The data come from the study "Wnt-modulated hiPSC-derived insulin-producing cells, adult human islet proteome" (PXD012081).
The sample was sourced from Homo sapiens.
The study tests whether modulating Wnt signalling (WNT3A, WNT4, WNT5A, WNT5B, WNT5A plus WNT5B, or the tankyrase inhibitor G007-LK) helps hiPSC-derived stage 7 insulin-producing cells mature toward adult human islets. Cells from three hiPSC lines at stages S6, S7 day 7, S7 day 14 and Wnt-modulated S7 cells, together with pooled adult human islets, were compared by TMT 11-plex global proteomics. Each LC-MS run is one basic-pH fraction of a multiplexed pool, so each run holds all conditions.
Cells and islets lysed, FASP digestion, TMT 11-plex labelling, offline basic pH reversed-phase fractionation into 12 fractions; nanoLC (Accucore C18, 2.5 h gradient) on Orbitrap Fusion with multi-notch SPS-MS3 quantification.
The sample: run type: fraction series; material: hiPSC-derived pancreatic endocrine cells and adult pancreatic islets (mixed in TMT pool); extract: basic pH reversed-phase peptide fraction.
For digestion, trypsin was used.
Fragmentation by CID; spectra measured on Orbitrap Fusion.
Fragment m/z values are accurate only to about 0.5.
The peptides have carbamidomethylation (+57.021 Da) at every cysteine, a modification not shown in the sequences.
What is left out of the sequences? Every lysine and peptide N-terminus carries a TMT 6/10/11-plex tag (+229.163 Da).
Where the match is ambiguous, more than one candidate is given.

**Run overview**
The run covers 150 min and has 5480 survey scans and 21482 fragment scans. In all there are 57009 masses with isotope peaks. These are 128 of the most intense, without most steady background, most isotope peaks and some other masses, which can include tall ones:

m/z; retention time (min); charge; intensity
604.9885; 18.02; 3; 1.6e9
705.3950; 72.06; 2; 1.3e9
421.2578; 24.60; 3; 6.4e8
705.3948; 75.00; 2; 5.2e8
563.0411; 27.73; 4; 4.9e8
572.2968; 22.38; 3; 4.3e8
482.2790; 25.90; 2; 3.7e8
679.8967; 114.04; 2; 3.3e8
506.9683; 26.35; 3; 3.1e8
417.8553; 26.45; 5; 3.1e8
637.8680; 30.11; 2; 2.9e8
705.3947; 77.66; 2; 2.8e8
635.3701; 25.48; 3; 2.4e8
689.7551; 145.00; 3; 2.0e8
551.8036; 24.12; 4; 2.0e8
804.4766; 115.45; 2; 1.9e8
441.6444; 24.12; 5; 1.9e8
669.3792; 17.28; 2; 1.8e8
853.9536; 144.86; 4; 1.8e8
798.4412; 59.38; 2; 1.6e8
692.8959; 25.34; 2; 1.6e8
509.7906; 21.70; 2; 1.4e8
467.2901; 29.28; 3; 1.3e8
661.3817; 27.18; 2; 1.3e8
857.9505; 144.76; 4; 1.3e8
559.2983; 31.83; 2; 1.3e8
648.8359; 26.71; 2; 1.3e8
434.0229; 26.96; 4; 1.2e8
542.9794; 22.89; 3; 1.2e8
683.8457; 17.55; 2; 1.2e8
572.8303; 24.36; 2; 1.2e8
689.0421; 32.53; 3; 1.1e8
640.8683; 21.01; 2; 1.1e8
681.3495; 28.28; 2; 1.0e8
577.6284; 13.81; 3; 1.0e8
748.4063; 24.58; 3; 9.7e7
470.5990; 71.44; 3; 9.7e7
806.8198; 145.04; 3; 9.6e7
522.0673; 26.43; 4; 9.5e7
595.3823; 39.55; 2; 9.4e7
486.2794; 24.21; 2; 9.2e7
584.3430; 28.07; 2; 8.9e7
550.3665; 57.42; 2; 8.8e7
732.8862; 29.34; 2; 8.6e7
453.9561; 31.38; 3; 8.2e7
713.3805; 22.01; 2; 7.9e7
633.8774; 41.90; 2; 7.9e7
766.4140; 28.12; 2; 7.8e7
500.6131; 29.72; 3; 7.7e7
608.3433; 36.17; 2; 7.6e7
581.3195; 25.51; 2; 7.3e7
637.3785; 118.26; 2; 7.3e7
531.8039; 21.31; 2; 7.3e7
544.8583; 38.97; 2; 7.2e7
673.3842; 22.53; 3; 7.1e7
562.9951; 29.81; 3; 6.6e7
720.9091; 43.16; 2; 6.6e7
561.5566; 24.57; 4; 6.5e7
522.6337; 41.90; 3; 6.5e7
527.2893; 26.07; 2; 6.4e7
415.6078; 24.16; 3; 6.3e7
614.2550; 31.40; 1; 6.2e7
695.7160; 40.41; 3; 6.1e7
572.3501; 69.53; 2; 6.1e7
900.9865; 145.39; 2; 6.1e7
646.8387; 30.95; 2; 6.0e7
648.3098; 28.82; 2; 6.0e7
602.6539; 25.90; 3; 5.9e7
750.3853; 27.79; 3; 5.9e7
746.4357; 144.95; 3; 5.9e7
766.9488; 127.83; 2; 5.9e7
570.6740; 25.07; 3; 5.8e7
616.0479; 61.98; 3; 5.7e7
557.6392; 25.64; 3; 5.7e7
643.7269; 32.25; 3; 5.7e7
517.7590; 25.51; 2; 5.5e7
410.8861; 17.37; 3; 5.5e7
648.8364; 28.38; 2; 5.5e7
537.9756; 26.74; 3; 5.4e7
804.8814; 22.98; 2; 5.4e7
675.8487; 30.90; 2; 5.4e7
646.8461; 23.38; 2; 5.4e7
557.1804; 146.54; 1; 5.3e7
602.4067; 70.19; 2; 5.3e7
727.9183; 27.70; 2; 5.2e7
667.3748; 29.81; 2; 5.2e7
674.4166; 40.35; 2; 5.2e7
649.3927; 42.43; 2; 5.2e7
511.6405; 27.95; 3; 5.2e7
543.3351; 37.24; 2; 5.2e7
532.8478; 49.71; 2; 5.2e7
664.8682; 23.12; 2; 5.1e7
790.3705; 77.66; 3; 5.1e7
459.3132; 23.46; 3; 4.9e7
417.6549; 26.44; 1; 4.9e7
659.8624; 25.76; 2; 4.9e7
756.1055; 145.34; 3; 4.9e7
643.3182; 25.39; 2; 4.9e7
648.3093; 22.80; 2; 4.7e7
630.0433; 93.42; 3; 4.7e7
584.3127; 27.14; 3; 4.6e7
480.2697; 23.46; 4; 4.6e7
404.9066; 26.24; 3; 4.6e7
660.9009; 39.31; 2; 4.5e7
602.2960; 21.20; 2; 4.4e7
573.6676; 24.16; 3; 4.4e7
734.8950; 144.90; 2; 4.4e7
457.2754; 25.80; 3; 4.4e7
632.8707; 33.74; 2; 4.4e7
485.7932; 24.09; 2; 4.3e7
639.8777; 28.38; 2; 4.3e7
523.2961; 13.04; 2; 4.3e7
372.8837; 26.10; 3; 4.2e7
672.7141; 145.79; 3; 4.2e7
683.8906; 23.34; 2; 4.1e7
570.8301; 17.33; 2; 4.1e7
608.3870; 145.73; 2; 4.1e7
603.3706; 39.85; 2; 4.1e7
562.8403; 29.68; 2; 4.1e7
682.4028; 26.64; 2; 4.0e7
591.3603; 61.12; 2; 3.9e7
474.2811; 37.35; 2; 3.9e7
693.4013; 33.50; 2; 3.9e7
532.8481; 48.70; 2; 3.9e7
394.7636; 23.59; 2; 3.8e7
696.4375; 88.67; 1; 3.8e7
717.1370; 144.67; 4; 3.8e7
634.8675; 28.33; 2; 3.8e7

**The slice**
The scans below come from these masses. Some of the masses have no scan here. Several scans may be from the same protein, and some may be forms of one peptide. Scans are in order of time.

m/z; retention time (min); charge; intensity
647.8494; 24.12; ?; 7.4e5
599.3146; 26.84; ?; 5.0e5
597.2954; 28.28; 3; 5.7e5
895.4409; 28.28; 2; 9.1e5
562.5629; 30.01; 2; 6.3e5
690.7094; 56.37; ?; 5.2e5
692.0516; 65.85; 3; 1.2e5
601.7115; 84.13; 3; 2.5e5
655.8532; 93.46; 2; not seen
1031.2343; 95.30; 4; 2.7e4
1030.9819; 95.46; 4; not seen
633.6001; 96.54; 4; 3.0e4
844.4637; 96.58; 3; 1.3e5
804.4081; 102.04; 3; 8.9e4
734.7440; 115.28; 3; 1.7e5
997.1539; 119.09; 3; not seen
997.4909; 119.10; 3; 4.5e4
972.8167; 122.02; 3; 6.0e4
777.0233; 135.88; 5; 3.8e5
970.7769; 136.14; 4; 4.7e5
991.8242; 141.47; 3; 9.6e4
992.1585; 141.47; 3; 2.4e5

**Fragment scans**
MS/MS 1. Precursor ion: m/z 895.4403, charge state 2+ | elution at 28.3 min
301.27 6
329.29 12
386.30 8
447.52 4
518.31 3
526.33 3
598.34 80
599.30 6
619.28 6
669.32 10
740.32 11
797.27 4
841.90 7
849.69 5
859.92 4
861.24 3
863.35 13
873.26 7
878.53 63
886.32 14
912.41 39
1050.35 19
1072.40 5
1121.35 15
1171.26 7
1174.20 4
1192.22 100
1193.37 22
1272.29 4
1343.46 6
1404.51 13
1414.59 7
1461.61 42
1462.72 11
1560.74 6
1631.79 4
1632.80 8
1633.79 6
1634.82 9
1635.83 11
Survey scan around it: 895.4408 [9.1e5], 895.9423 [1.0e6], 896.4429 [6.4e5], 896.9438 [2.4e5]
Ion assignments: 301.27 -> a1, 329.29 -> b1, 386.30 -> b2, 518.31 -> y6, 598.34 -> b4, 599.30 -> b4 iso1, 619.28 -> y7, 669.32 -> b5, 740.32 -> b6, 797.27 -> b7, 861.24 -> y9-NH3, 878.53 -> y9, 886.32 -> p-H2O 2+, 912.41 -> b8, 1050.35 -> y11, 1072.40 -> b9, 1121.35 -> y12, 1171.26 -> b10, 1192.22 -> y13, 1193.37 -> y13 iso1, 1272.29 -> b11, 1343.46 -> b12, 1404.51 -> y15, 1414.59 -> b13, 1461.61 -> y16, 1462.72 -> y16 iso1
Top candidate: VGPDAAGDCVTAASGGR
Confidence in the match: 99%

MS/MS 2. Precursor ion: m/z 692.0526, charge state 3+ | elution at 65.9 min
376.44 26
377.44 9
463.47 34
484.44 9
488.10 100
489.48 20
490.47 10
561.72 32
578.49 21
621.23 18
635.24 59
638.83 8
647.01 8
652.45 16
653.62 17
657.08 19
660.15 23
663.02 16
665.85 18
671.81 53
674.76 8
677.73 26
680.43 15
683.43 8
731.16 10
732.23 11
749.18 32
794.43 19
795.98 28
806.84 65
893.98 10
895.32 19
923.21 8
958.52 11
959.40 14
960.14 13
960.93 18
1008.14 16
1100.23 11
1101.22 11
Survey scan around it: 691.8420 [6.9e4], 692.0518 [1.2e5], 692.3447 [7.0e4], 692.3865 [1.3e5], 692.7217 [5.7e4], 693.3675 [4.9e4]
Ion assignments: 376.44 -> y1, 377.44 -> y1 iso1, 463.47 -> y2, 488.10 -> b5 2+, 561.72 -> b6 2+, 578.49 -> y3, 635.24 -> b7 2+, 749.18 -> b9 2+, 806.84 -> b10 2+
Top candidate: TKGNDFFIDDSK
Confidence in the match: 98%

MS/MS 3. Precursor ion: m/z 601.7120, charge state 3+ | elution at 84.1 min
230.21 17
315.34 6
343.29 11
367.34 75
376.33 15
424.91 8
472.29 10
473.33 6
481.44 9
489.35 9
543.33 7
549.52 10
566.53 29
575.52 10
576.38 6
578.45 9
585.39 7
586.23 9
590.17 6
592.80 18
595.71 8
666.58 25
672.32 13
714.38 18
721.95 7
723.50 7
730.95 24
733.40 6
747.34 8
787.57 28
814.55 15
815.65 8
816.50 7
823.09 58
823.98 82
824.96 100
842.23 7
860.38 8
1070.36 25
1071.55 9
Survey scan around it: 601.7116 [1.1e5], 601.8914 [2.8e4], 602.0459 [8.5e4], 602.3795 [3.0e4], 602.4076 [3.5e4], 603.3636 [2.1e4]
Ion assignments: 315.34 -> a1, 343.29 -> b1, 367.34 -> y2 2+, 376.33 -> y1, 424.91 -> y3 2+, 472.29 -> b2, 481.44 -> y4 2+, 543.33 -> b3, 566.53 -> y6 2+, 595.71 -> p-H2O 3+, 666.58 -> y8 2+, 672.32 -> b4, 714.38 -> b9 2+, 721.95 -> y9-H2O 2+, 730.95 -> y9 2+, 733.40 -> y2, 842.23 -> b6, 1070.36 -> b8, 1071.55 -> b8 iso1
Top candidate: LEAEGLIDKK
Confidence in the match: 99%

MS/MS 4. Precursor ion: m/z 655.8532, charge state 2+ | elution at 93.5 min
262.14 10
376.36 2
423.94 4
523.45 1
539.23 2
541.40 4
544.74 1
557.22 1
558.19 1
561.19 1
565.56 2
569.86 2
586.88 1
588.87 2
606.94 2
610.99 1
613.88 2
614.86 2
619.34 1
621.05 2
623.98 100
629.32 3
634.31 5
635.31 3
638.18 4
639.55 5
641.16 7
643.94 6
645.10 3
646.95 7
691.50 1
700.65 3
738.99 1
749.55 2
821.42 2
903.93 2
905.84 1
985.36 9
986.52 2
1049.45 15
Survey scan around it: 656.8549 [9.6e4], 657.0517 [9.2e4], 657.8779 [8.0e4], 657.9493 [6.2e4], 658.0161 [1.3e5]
Ion assignments: 262.14 -> y2, 646.95 -> p-H2O 2+, 1049.45 -> b7
Top candidate: LSMM[Oxidation]LLDSR
Confidence in the match: 45%
Close rivals: LSM[Oxidation]MLLDSR (confidence 5%)

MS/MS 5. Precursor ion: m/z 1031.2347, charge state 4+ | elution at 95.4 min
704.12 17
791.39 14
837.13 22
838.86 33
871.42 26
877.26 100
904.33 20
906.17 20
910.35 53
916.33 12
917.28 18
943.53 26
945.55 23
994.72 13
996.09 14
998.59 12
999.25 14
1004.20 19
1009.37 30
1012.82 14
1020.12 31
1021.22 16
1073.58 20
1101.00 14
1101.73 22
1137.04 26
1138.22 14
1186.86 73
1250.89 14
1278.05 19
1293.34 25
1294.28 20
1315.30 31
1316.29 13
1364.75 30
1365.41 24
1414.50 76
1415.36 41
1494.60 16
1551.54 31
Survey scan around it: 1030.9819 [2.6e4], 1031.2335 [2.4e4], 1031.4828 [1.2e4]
Ion assignments: 704.12 -> y6, 837.13 -> b11 2+, 906.17 -> y8, 945.55 -> b13 2+, 1020.12 -> y9, 1021.22 -> y9 iso1, 1137.04 -> b17 2+, 1186.86 -> b18 2+, 1250.89 -> b19 2+, 1293.34 -> y11, 1294.28 -> y11 iso1, 1315.30 -> b20 2+, 1364.75 -> b21 2+, 1414.50 -> b22 2+, 1494.60 -> b23 2+
Top candidate: LGNCEPDNGKECGPGTQVQEVVCINSDGEEVDR via the M+2 peak
Confidence in the match: 75%
Close rivals: LGNCEPDN[Deamidated]GKECGPGTQVQEVVCINSDGEEVDR via the M+1 peak (confidence 10%)

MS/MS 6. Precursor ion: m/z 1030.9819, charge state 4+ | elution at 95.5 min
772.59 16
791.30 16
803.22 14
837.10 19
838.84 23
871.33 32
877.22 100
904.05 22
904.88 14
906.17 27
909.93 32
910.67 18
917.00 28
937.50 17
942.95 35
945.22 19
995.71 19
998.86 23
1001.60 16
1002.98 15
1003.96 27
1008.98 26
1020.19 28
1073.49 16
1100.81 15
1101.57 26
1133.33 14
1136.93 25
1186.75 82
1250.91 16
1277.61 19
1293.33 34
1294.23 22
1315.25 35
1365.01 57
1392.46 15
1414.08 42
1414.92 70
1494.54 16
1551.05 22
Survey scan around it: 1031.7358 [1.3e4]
Ion assignments: 772.59 -> b10 2+, 803.22 -> b5, 837.10 -> b11 2+, 906.17 -> y8, 917.00 -> b12 2+, 945.22 -> b13 2+, 1020.19 -> y9, 1133.33 -> y10, 1136.93 -> b17 2+, 1186.75 -> b18 2+, 1250.91 -> b19 2+, 1293.33 -> y11, 1294.23 -> y11 iso1, 1315.25 -> b20 2+, 1365.01 -> b21 2+, 1392.46 -> y12, 1414.08 -> b22 2+, 1494.54 -> b23 2+, 1551.05 -> b24 2+
Top candidate: LGNCEPDNGKECGPGTQVQEVVCINSDGEEVDR via the M+1 peak
Confidence in the match: 75%
Close rivals: LGNCEPDN[Deamidated]GKECGPGTQVQEVVCINSDGEEVDR (confidence 10%)

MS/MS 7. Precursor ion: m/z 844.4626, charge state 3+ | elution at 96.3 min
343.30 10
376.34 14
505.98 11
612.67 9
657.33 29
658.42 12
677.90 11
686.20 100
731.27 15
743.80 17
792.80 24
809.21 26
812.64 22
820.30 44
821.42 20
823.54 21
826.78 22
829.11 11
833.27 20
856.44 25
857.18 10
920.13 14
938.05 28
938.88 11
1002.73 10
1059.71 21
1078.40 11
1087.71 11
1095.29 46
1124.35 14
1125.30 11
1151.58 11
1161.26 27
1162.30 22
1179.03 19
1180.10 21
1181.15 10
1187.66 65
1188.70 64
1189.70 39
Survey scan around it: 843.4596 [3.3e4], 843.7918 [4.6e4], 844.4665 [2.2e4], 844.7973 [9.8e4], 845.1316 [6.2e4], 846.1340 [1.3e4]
Ion assignments: 343.30 -> b1, 376.34 -> y1, 505.98 -> y4 2+, 657.33 -> b4, 658.42 -> b4 iso1, 686.20 -> y7 2+, 743.80 -> y8 2+, 820.30 -> b5, 821.42 -> b5 iso1, 856.44 -> y10 2+, 938.05 -> y11 2+, 1002.73 -> y12 2+, 1059.71 -> y13 2+, 1078.40 -> b14 2+, 1095.29 -> y14 2+
Top candidate: IANEYPEDFVNYNKK
Confidence in the match: 99%

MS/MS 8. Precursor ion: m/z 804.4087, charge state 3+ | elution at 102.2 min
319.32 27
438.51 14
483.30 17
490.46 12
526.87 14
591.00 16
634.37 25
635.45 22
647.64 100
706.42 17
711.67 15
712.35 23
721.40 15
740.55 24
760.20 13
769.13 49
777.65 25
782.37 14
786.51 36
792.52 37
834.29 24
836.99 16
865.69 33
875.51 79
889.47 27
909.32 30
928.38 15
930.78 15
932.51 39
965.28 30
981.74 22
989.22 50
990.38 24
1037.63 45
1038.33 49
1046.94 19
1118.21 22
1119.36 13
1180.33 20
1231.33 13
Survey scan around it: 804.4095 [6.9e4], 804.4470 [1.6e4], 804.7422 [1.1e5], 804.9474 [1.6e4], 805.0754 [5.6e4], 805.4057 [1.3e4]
Ion assignments: 319.32 -> y3, 438.51 -> y9 2+, 483.30 -> b6 2+, 526.87 -> b7 2+, 634.37 -> y6, 706.42 -> b4, 712.35 -> b10 2+, 721.40 -> y7, 740.55 -> b11 2+, 769.13 -> b12 2+, 834.29 -> b5, 836.99 -> b14-H2O 2+, 875.51 -> y9, 932.51 -> y10, 965.28 -> b6, 989.22 -> y11, 1038.33 -> b18-H2O 2+, 1046.94 -> b18 2+, 1180.33 -> b8
Top candidate: EYIAQMSQLEGGPGSTTISGR
Confidence in the match: 99%

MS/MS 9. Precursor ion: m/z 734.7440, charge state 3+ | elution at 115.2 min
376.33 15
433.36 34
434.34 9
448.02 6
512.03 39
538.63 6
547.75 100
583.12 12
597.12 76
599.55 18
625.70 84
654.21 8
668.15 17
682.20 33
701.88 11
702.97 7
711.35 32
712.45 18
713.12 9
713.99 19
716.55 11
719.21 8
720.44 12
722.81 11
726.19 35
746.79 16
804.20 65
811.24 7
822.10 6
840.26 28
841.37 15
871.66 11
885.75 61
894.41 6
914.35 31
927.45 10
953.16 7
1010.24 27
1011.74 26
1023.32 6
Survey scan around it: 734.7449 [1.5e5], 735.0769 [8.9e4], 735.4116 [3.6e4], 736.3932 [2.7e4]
Ion assignments: 376.33 -> y1, 433.36 -> y2, 434.34 -> y2 iso1, 448.02 -> b6 2+, 512.03 -> b7 2+, 547.75 -> b8 2+, 597.12 -> b9 2+, 625.70 -> b10 2+, 682.20 -> b11 2+, 711.35 -> y4, 712.45 -> y4 iso1, 746.79 -> b12 2+, 804.20 -> b13 2+, 840.26 -> y5, 841.37 -> y5 iso1, 885.75 -> b14 2+, 894.41 -> b6, 914.35 -> b15 2+
Top candidate: IHSVDLQAVGLEDYGK
Confidence in the match: 99%

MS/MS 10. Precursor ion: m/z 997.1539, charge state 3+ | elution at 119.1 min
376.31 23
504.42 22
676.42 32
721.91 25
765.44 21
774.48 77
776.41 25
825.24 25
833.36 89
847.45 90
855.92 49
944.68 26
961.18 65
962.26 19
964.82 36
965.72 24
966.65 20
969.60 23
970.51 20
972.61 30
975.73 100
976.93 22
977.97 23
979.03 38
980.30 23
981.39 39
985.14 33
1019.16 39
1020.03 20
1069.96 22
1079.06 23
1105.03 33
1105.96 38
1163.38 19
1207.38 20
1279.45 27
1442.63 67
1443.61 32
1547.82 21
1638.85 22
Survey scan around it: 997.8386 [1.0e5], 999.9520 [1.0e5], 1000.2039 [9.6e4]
Ion assignments: 376.31 -> y1, 676.42 -> y11 2+, 721.91 -> b10 2+, 765.44 -> y13-H2O 2+, 774.48 -> y13 2+, 833.36 -> y5, 855.92 -> y14 2+, 1019.16 -> b7 or b17-H2O 2+, 1069.96 -> b18-H2O 2+, 1079.06 -> b18 2+, 1163.38 -> y9, 1207.38 -> b20 2+, 1279.45 -> b9, 1442.63 -> b10, 1443.61 -> b10 iso1, 1547.82 -> y13, 1638.85 -> b12
Top candidate: NIEGQM[Oxidation]TPYYPVGMGN[Deamidated]GTPCSLK
Confidence in the match: 75%
Close rivals: NIEGQMTP[Oxidation]YYPVGMGN[Deamidated]GTPCSLK (confidence 10%)

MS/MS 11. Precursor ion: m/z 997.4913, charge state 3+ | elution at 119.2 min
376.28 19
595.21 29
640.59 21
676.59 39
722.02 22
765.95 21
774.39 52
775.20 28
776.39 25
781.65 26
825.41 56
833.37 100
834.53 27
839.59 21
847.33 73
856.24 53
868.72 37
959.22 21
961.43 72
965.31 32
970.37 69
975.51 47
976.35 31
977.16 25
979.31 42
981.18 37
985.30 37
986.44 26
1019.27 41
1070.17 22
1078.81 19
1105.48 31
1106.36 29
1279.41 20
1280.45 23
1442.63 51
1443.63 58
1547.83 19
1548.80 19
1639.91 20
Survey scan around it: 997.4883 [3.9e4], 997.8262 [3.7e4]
Ion assignments: 376.28 -> y1, 676.59 -> y11 2+, 722.02 -> b10 2+, 774.39 -> y13 2+, 833.37 -> y5, 834.53 -> y5 iso1, 839.59 -> b13-H2O 2+, 856.24 -> y14 2+, 1019.27 -> b7, 1070.17 -> b18-H2O 2+, 1078.81 -> b18 2+, 1279.41 -> b9, 1442.63 -> b10, 1547.83 -> y13, 1548.80 -> y13 iso1
Top candidate: NIEGQM[Oxidation]TPYYPVGMGN[Deamidated]GTPCSLK via the M+1 peak
Confidence in the match: 55%

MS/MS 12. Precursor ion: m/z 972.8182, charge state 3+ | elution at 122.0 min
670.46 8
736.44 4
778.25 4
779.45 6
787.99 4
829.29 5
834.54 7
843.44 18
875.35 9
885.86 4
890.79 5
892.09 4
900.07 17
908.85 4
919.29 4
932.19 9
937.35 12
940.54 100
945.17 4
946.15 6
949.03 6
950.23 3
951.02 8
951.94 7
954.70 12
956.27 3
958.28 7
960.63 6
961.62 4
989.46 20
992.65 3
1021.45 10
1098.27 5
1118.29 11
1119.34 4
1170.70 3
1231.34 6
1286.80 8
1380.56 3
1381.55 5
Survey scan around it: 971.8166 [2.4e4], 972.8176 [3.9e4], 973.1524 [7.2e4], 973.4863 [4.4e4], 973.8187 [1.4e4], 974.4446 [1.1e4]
Relative to scan 8, the neutral mass is about 505.23 Da heavier. Shared peaks include scan 8's y9, y10 and y11. Shifted by that mass, divided by the ion's charge: that scan's b12 2+ to 1021.45 (b16 2+ here).
Ion assignments: 670.46 -> b9 2+, 778.25 -> y8, 843.44 -> b12 2+, 875.35 -> y9, 900.07 -> b13 2+, 932.19 -> y10, 945.17 -> y19 2+, 989.46 -> y11, 1021.45 -> b16 2+, 1098.27 -> b18 2+, 1118.29 -> y12, 1119.34 -> y12 iso1, 1231.34 -> y13
Top candidate: DAYREYIAQMSQLEGGPGSTTISGR
Confidence in the match: 90%

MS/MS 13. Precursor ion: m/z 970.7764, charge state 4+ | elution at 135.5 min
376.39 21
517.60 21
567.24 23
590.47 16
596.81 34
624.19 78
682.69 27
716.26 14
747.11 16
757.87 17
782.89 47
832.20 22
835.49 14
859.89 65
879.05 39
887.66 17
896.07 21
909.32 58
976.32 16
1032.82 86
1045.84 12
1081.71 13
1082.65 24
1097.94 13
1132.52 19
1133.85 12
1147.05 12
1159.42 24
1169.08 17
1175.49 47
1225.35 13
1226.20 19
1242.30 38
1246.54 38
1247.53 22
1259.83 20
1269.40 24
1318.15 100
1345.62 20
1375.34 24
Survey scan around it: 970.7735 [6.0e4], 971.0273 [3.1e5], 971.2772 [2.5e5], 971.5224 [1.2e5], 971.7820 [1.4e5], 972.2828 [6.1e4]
Ion assignments: 517.60 -> b5 2+, 567.24 -> b6 2+, 590.47 -> y3, 624.19 -> b7 2+, 835.49 -> b3, 859.89 -> b12 2+, 879.05 -> y20 3+, 896.07 -> y12 2+, 909.32 -> b13 2+, 976.32 -> y13 2+, 1032.82 -> y14 2+, 1045.84 -> b15 2+, 1132.52 -> b6, 1147.05 -> y16 2+, 1159.42 -> b17 2+, 1169.08 -> b26 3+, 1175.49 -> y17 2+, 1225.35 -> y18 2+, 1246.54 -> b7, 1247.53 -> b7 iso1, 1269.40 -> y19 2+, 1318.15 -> y20 2+, 1345.62 -> y8-H2O or b21 2+
Top candidate: KTFPTVNPSTGEVICQVAEGDKEDVDK
Confidence in the match: 99%

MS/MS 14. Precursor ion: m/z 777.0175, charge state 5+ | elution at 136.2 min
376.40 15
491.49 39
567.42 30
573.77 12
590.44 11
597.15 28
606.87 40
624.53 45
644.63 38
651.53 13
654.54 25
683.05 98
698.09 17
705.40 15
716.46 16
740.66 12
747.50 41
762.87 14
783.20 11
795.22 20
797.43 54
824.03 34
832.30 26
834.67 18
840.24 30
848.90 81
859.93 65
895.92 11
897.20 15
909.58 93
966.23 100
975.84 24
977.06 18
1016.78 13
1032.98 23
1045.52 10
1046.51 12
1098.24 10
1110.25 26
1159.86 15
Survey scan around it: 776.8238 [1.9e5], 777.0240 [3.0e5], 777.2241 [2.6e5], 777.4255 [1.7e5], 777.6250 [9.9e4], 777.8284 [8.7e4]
Against scan 13, the neutral mass is about 0.97 Da heavier. Shared peaks include that scan's b7 2+, b12 2+, b13 2+, b17 2+, y3, y12 2+, y13 2+ and y14 2+.
Ion assignments: 376.40 -> y1, 491.49 -> y2, 590.44 -> y3, 624.53 -> b7 2+, 705.40 -> y4, 716.46 -> b9 2+, 834.67 -> y5, 859.93 -> b12 2+, 895.92 -> y12 2+, 909.58 -> b13 2+, 966.23 -> b14 2+, 975.84 -> y13 2+, 1032.98 -> y14 2+, 1046.51 -> b15 2+, 1098.24 -> b24 3+, 1110.25 -> b16 2+, 1159.86 -> b17 2+
Top candidate: KTFPTVN[Deamidated]PSTGEVICQVAEGDKEDVDK
Confidence in the match: 65%

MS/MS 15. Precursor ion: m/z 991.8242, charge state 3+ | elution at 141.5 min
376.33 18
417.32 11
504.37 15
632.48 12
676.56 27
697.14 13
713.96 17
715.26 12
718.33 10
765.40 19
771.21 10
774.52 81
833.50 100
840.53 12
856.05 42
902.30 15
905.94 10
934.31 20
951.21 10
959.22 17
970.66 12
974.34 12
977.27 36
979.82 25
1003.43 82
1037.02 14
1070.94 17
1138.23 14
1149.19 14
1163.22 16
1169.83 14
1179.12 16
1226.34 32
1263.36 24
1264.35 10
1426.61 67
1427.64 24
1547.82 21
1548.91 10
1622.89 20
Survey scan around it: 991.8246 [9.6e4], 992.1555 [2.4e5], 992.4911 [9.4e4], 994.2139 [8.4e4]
Ion assignments: 376.33 -> y1, 417.32 -> y5 2+, 632.48 -> b9 2+, 676.56 -> y11 2+, 713.96 -> b10 2+, 718.33 -> y4-H2O, 765.40 -> y13-H2O 2+, 771.21 -> b5, 774.52 -> y13 2+, 833.50 -> y5, 840.53 -> b13 2+, 856.05 -> y14 2+, 902.30 -> b6, 905.94 -> b14 2+, 934.31 -> y6 or b15 2+, 1003.43 -> b7, 1070.94 -> b18 2+, 1263.36 -> b9, 1264.35 -> b9 iso1, 1426.61 -> b10, 1427.64 -> b10 iso1, 1547.82 -> y13, 1548.91 -> y13 iso1, 1622.89 -> b12
Top candidate: NIEGQMTPYYPVGMGN[Deamidated]GTPCSLK
Confidence in the match: 85%

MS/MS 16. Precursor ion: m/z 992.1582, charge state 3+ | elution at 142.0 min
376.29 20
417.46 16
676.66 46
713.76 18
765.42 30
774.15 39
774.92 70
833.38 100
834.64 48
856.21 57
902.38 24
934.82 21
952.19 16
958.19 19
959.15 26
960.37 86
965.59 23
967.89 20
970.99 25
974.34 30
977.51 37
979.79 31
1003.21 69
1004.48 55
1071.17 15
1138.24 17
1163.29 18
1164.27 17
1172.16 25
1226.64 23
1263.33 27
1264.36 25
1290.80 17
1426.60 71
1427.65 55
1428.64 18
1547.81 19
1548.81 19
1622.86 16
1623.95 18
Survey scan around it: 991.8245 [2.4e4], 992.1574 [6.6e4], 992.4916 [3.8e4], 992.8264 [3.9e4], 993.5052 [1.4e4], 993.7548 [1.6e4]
Ion assignments: 376.29 -> y1, 417.46 -> y5 2+, 676.66 -> y11 2+, 713.76 -> b10 2+, 765.42 -> y13-H2O 2+, 774.15 -> y13 2+, 833.38 -> y5, 856.21 -> y14 2+, 902.38 -> b6, 934.82 -> b15 2+, 974.34 -> y7-NH3, 1003.21 -> b7, 1071.17 -> b18 2+, 1163.29 -> y9, 1263.33 -> b9, 1264.36 -> b9 iso1, 1290.80 -> b22-H2O 2+, 1426.60 -> b10, 1427.65 -> b10 iso1, 1547.81 -> y13, 1548.81 -> y13 iso1, 1622.86 -> b12, 1623.95 -> b12 iso1
Top candidate: NIEGQMTPYYPVGMGN[Deamidated]GTPCSLK via the M+1 peak
Confidence in the match: 75%

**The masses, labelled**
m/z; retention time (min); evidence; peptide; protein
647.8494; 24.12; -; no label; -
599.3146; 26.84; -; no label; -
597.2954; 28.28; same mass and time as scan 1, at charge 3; VGPDAAGDCVTAASGGR; PLCL1
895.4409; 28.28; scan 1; VGPDAAGDCVTAASGGR; PLCL1
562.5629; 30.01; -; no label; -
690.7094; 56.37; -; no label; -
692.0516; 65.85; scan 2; TKGNDFFIDDSK; BPTF
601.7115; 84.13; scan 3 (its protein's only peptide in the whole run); LEAEGLIDKK; ZNF608 (rests on one peptide)
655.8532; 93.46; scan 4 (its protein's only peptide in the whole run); LSMM[Oxidation]LLDSR (only a guess); NOL6, if the peptide is right (rests on one peptide)
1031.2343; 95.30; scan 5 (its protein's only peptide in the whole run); LGNCEPDNGKECGPGTQVQEVVCINSDGEEVDR via the M+2 peak (uncertain); THSD7A (rests on one peptide)
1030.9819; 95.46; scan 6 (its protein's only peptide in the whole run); LGNCEPDNGKECGPGTQVQEVVCINSDGEEVDR via the M+1 peak (uncertain); THSD7A (rests on one peptide)
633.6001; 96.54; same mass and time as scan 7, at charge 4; IANEYPEDFVNYNKK; PLCL1
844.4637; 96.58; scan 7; IANEYPEDFVNYNKK; PLCL1
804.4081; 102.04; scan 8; EYIAQMSQLEGGPGSTTISGR; KIDINS220
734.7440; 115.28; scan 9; IHSVDLQAVGLEDYGK; ACAD10
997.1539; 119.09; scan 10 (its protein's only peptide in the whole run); NIEGQM[Oxidation]TPYYPVGMGN[Deamidated]GTPCSLK (site uncertain); ERLEC1 (rests on one peptide)
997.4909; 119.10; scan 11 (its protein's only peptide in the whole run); NIEGQM[Oxidation]TPYYPVGMGN[Deamidated]GTPCSLK via the M+1 peak (uncertain); ERLEC1, if the peptide is right (rests on one peptide)
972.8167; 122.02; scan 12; DAYREYIAQMSQLEGGPGSTTISGR; KIDINS220
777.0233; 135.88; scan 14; KTFPTVN[Deamidated]PSTGEVICQVAEGDKEDVDK (uncertain); ALDH2, if the peptide is right
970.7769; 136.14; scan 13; KTFPTVNPSTGEVICQVAEGDKEDVDK; ALDH2
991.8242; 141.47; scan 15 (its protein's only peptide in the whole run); NIEGQMTPYYPVGMGN[Deamidated]GTPCSLK; ERLEC1 (rests on one peptide)
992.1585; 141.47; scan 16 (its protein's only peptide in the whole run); NIEGQMTPYYPVGMGN[Deamidated]GTPCSLK via the M+1 peak (uncertain); ERLEC1, if the peptide is right (rests on one peptide)

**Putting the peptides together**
- Scans 1 and 7: 2 peptides of Inactive phospholipase C-like protein 1 (PLCL1, Q15111). These scans cover residues 25-41 and 623-637 of its 1095 residues.
- Scans 8 and 12: 2 peptides of Kinase D-interacting substrate of 220 kDa (KIDINS220, Q9ULH0). These scans cover residues 1385-1409 of its 1771 residues.